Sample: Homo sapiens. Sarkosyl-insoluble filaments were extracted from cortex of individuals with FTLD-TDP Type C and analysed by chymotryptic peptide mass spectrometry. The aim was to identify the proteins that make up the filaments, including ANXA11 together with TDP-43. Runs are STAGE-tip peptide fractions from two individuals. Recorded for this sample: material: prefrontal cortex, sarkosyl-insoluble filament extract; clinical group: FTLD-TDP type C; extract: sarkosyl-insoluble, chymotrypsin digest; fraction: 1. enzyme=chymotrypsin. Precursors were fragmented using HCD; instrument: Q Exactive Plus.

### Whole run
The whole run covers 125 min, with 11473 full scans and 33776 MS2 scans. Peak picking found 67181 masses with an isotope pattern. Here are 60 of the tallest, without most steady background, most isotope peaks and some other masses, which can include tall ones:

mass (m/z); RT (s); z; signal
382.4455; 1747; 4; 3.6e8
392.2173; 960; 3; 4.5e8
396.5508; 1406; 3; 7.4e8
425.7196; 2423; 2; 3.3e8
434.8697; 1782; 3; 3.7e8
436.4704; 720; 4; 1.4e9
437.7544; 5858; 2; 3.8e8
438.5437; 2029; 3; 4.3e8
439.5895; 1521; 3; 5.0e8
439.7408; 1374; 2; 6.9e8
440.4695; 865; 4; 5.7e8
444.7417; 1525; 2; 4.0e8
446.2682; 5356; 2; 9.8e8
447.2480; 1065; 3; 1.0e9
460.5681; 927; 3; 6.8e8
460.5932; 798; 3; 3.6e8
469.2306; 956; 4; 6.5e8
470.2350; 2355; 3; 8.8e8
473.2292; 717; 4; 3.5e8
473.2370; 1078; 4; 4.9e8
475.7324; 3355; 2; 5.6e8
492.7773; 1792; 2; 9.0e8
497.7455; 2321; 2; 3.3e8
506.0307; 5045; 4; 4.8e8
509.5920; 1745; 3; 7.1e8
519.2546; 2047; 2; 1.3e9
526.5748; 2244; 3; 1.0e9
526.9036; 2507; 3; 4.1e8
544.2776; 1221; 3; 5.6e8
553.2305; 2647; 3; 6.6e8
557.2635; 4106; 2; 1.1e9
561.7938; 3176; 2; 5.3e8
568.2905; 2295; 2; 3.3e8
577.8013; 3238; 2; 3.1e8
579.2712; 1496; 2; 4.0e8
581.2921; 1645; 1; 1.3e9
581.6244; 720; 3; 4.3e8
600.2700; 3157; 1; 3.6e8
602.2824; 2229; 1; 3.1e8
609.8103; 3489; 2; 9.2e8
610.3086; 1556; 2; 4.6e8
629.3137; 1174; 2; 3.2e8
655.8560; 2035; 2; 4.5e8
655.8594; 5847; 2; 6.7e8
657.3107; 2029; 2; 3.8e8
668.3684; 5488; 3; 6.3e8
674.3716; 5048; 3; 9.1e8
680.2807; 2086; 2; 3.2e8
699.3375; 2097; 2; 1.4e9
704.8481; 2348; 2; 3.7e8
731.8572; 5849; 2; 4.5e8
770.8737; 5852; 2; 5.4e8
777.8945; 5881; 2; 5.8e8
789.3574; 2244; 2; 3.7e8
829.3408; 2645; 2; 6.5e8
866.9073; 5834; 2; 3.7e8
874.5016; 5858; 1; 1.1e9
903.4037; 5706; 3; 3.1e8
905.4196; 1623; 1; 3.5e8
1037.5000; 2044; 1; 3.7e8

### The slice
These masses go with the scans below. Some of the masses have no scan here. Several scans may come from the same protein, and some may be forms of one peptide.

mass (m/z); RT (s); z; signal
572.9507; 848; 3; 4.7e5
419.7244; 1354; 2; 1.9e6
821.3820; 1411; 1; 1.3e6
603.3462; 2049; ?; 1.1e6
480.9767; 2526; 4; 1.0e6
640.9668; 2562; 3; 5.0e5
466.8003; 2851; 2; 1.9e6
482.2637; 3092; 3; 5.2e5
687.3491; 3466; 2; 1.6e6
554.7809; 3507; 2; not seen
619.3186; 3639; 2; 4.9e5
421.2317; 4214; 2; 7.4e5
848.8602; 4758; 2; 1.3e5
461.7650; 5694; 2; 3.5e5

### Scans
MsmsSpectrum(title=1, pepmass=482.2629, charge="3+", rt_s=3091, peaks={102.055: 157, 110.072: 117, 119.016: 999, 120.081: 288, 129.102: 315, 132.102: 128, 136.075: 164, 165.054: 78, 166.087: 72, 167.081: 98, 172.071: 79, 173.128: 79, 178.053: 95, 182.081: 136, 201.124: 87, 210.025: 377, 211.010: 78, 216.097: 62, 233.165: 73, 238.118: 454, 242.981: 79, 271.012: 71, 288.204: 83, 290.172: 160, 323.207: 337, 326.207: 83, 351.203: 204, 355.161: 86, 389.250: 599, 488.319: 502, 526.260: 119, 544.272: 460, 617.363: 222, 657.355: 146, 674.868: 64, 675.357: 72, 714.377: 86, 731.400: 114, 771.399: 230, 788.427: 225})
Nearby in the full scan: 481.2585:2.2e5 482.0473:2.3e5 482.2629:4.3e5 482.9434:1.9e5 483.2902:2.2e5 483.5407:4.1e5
Candidates:
1) KNTEAIGNEVTRL (99%)
Matched peaks:
  102.055 imm. E
  132.102 y1
  288.204 y2
  389.250 y3
  488.319 y4
  526.260 b5-H2O
  544.272 b5
  617.363 y5
  657.355 b6
  714.377 b7
  731.400 y6
  771.399 y7-NH3
  788.427 y7

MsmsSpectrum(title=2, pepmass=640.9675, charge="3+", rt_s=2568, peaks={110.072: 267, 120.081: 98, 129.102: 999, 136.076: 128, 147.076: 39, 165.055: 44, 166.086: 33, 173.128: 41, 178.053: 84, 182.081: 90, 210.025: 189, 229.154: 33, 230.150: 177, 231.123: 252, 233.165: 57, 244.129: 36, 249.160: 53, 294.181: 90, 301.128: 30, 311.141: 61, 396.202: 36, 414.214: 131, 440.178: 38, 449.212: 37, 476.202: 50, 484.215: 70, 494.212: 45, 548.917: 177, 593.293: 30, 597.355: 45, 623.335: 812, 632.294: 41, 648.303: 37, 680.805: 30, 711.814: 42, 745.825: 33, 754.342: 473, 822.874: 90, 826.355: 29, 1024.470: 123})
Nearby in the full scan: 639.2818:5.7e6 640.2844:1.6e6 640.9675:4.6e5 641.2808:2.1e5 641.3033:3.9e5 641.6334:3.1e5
Candidates:
1) LYHPDRN[Deamidated]SGSAEAAERF (90%)
Matched peaks:
  110.072 imm. H
  120.081 imm. F
  136.076 imm. Y
  166.086 y1
  249.160 a2
  396.202 b3-H2O
  414.214 b3
  449.212 b7++
  484.215 b8-NH3++
  548.917 y15+++
  648.303 y12++
  745.825 y14-NH3++
  754.342 y14++
  822.874 y15++
  1024.470 y10

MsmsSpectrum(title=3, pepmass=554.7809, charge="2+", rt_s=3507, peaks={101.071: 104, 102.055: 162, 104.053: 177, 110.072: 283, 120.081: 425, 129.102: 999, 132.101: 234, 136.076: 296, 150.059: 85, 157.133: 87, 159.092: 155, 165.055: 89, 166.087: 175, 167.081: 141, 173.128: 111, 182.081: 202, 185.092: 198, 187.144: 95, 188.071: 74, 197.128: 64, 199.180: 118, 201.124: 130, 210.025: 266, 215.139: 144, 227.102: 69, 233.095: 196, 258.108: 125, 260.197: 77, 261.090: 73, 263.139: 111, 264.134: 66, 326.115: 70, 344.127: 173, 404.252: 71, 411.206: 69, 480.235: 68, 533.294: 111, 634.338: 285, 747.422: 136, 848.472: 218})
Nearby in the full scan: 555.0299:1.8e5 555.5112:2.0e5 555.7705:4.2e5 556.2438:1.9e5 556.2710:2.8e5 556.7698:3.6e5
Candidates:
1) EMTLTEGSKL (99%)
Matched peaks:
  102.055 a1
  104.053 imm. M
  132.101 y1
  233.095 a2
  260.197 y2
  261.090 b2
  344.127 b3-H2O
  404.252 y4
  480.235 b9-H2O++
  533.294 y5
  634.338 y6
  747.422 y7
  848.472 y8

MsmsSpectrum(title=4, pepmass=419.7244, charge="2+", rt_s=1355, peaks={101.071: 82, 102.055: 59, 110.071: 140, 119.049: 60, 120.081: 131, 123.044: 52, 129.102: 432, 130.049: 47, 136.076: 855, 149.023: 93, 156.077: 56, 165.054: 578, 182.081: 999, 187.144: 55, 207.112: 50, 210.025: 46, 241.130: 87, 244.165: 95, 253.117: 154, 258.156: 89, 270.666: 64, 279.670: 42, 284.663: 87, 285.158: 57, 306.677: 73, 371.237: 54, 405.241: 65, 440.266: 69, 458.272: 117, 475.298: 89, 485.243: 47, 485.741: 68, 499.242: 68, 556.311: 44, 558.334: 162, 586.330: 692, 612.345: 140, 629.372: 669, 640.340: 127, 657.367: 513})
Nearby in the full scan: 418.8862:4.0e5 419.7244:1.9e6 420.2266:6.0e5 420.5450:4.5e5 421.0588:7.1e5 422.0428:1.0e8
Candidates:
1) TRISQAY (90%)
Matched peaks:
  101.071 imm. Q
  136.076 imm. Y
  182.081 y1
  241.130 b2-NH3
  253.117 y2
  258.156 b2
  284.663 b5-H2O++
  285.158 b5-NH3++
  371.237 b3
  458.272 b4
  558.334 a5
  586.330 b5
  629.372 a6
  640.340 b6-NH3
  657.367 b6

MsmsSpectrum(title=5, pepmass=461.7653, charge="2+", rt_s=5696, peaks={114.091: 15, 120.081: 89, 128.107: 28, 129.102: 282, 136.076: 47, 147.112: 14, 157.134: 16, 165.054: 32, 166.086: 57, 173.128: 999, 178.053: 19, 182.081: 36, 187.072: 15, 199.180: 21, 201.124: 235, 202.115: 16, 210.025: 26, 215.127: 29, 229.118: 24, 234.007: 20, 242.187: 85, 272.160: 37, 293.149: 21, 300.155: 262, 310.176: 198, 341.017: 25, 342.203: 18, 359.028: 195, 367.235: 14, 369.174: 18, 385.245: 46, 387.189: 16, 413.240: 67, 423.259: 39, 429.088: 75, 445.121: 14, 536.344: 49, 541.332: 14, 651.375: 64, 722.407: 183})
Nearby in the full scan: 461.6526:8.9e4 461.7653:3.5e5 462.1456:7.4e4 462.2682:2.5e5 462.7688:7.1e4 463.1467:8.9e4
Candidates:
1) SLADLLKY (99%)
Matched peaks:
  136.076 imm. Y
  173.128 a2
  182.081 y1
  187.072 int AD
  201.124 b2
  229.118 int DL
  242.187 int LK
  272.160 b3
  293.149 y2-NH3
  300.155 int LAD
  310.176 y2
  342.203 int DLL
  369.174 b4-H2O
  387.189 b4
  413.240 int LADL
  423.259 y3
  536.344 y4
  651.375 y5
  722.407 y6

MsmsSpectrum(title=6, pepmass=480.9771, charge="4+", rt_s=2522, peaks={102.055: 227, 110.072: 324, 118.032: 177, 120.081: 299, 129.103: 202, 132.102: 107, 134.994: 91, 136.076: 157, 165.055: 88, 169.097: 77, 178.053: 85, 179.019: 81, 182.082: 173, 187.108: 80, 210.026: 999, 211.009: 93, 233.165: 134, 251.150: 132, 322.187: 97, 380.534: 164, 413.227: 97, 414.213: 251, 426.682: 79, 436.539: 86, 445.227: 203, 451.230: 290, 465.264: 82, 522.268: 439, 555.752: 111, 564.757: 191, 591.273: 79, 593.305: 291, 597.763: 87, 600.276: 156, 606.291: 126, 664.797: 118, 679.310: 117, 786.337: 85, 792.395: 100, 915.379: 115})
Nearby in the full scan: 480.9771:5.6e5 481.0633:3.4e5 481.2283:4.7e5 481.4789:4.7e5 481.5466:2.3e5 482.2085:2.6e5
Candidates:
1) LYHPDRN[Deamidated]SGSAEAAERF (80%)
Matched peaks:
  102.055 imm. E
  110.072 imm. H
  120.081 imm. F
  136.076 imm. Y
  322.187 y2
  414.213 b3
  451.230 y3
  522.268 y4
  555.752 b10-H2O++
  564.757 b10++
  591.273 b11-H2O++
  593.305 y5
  600.276 b11++
  664.797 b12++

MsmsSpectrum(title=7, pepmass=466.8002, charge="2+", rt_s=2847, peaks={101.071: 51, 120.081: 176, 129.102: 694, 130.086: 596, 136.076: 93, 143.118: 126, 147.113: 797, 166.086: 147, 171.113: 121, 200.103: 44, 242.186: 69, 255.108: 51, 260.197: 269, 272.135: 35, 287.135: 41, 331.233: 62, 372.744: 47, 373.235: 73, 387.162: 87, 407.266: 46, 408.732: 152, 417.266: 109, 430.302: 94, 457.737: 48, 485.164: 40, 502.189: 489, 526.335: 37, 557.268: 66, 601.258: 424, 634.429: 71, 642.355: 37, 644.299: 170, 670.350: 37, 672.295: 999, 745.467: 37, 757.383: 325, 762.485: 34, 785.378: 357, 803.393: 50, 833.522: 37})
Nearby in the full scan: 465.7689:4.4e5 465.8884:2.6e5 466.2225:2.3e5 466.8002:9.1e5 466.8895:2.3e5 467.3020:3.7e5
Candidates:
1) VAQKVKLF (90%)
Matched peaks:
  101.071 imm. Q
  120.081 imm. F
  143.118 a2
  166.086 y1
  171.113 b2
  373.235 y6-NH3++
  407.266 y3
  417.266 y7++
  526.335 b5
  634.429 y5
  745.467 y6-NH3
  762.485 y6
  833.522 y7

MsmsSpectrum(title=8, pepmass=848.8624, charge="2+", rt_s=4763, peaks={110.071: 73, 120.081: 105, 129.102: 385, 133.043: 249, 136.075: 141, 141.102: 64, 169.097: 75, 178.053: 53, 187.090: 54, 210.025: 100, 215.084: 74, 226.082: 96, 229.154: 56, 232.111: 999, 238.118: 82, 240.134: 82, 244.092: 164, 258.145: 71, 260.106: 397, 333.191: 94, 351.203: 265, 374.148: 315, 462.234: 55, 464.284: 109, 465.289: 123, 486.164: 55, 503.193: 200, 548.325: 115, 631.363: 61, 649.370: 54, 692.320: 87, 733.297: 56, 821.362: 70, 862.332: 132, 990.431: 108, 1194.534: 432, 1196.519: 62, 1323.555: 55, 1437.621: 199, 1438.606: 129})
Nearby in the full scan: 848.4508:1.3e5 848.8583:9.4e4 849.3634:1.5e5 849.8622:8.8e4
Candidates:
1) C[Carbamidomethyl]VNEPFEETEEKW (99%)
Matched peaks:
  120.081 imm. F
  133.043 a1
  226.082 int NE-H2O
  232.111 a2
  240.134 int EK-H2O
  244.092 int NE
  258.145 int EK
  260.106 b2
  333.191 y2
  374.148 b3
  462.234 y3
  486.164 b4-NH3
  503.193 b4
  692.320 y5
  733.297 int PFEETE
  821.362 y6
  1194.534 y9
  1323.555 y10
  1437.621 y11

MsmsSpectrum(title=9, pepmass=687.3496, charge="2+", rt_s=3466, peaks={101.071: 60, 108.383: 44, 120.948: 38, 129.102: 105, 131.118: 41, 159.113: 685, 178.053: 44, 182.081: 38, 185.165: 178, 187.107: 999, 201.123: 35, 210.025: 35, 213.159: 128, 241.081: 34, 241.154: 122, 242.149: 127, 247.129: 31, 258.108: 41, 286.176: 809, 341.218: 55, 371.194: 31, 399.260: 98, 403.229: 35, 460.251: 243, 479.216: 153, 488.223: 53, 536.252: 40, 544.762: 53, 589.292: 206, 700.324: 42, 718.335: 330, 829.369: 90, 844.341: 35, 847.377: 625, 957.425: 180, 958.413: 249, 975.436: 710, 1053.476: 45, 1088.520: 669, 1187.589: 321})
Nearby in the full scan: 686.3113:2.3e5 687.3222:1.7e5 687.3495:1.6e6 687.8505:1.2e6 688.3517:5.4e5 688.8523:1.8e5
Candidates:
1) SVVLQEEEGRDL (99%)
Matched peaks:
  101.071 imm. Q
  159.113 a2
  185.165 int VL-CO
  187.107 b2
  213.159 int VL
  242.149 int LQ
  247.129 y2
  258.108 int QE
  286.176 b3
  341.218 int VLQ
  371.194 int LQE
  399.260 b4
  403.229 y3
  460.251 y4
  479.216 y8-H2O++
  488.223 y8++
  536.252 y9-NH3++
  544.762 y9++
  589.292 y5
  700.324 y6-H2O
  718.335 y6
  829.369 y7-H2O
  847.377 y7
  957.425 y8-H2O
  958.413 y8-NH3
  975.436 y8
  1088.520 y9
  1187.589 y10

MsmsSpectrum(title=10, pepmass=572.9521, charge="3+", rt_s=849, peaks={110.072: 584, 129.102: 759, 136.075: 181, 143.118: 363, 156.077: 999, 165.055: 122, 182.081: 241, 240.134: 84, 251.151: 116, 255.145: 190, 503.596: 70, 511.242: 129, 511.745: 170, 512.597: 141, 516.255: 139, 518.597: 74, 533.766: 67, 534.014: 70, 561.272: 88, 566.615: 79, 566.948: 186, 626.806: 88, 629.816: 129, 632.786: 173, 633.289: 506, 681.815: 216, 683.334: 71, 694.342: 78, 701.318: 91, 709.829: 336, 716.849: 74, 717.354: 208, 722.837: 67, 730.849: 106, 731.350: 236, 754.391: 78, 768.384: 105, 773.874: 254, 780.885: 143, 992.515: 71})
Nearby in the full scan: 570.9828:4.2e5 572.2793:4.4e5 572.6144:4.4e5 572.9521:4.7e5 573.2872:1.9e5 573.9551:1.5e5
Candidates:
1) GIKC[Carbamidomethyl]HENSPRKEVY (90%)
Matched peaks:
  110.072 imm. H
  136.075 imm. Y
  143.118 a2
  182.081 y1
  516.255 y12+++
  566.948 p-H2O+++
  629.816 y10++
  701.318 y11-NH3++
  709.829 y11++
  768.384 b13++
  773.874 y12++
  992.515 y8

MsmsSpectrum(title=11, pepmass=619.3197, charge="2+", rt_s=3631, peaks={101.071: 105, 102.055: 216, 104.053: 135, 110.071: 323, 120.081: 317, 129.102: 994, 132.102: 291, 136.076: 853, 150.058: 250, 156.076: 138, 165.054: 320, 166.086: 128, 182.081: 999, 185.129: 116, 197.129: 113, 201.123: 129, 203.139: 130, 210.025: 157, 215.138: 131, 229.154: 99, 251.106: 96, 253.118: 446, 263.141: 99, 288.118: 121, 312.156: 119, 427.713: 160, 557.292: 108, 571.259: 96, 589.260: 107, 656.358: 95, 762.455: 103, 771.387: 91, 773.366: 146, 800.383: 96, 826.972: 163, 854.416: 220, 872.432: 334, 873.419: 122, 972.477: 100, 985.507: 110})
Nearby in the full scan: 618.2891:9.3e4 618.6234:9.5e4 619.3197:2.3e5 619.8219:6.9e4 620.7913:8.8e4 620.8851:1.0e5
Candidates:
1) IEDKAVDTLAY (99%)
Matched peaks:
  102.055 imm. E
  136.076 imm. Y
  182.081 y1
  215.138 a2
  253.118 y2
  427.713 b8-H2O++
  557.292 b5
  656.358 b6
  771.387 b7
  854.416 b8-H2O
  872.432 b8

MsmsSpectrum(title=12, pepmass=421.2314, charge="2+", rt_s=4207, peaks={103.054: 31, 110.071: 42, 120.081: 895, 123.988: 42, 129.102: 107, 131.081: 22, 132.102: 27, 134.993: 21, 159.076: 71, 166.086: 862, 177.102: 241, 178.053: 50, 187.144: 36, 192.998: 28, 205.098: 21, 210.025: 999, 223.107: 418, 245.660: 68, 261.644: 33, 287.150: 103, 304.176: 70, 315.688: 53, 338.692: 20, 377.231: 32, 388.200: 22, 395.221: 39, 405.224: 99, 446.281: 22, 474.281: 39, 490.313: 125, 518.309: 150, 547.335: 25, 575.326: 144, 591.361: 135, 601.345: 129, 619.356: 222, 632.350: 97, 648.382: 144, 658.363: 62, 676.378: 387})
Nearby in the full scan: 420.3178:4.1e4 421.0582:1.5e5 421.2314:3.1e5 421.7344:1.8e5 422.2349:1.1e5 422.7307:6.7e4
Candidates:
1) FRTITGF (99%)
Matched peaks:
  120.081 imm. F
  131.081 int TG-CO
  159.076 int TG
  166.086 y1
  205.098 y2-H2O
  223.107 y2
  287.150 b2-NH3
  304.176 b2
  338.692 b6++
  377.231 a3
  388.200 b3-NH3
  405.224 b3
  490.313 a4
  518.309 b4
  591.361 a5
  601.345 b5-H2O
  619.356 b5
  648.382 a6
  658.363 b6-H2O
  676.378 b6

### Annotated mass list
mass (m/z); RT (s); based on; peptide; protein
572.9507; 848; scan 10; GIKC[Carbamidomethyl]HENSPRKEVY; PIP4K2A
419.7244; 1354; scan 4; TRISQAY; DNAJC30
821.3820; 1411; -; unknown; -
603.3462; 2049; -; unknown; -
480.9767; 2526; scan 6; LYHPDRN[Deamidated]SGSAEAAERF (uncertain); DNAJC30, if the peptide is right
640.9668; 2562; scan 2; LYHPDRN[Deamidated]SGSAEAAERF; DNAJC30
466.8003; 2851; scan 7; VAQKVKLF; PIP4K2A
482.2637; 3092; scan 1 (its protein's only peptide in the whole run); KNTEAIGNEVTRL; PI4KA (rests on one peptide)
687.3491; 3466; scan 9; SVVLQEEEGRDL; MTMR10
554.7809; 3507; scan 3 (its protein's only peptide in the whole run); EMTLTEGSKL; ECHS1 (rests on one peptide)
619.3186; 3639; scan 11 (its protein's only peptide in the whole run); IEDKAVDTLAY; WRNIP1 (rests on one peptide)
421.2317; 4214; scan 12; FRTITGF; MTMR10
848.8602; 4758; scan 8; C[Carbamidomethyl]VNEPFEETEEKW; MTMR10
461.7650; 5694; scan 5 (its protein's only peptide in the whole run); SLADLLKY; HHATL (rests on one peptide)

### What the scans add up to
- Scans 2 and 4: 2 peptides of DnaJ homolog subfamily C member 30, mitochondrial (DNAJC30, Q96LL9). These scans cover residues 75-98 of its 226 residues. Scan 6 may belong here too.
- Scans 7 and 10: 2 peptides of Phosphatidylinositol 5-phosphate 4-kinase type-2 alpha (PIP4K2A, P48426). These scans cover residues 24-31 and 340-353 of its 406 residues.
- Scans 8, 9 and 12: 3 peptides of Myotubularin-related protein 10 (MTMR10, Q9NXD2). These scans cover residues 353-365, 398-409 and 425-431 of its 777 residues.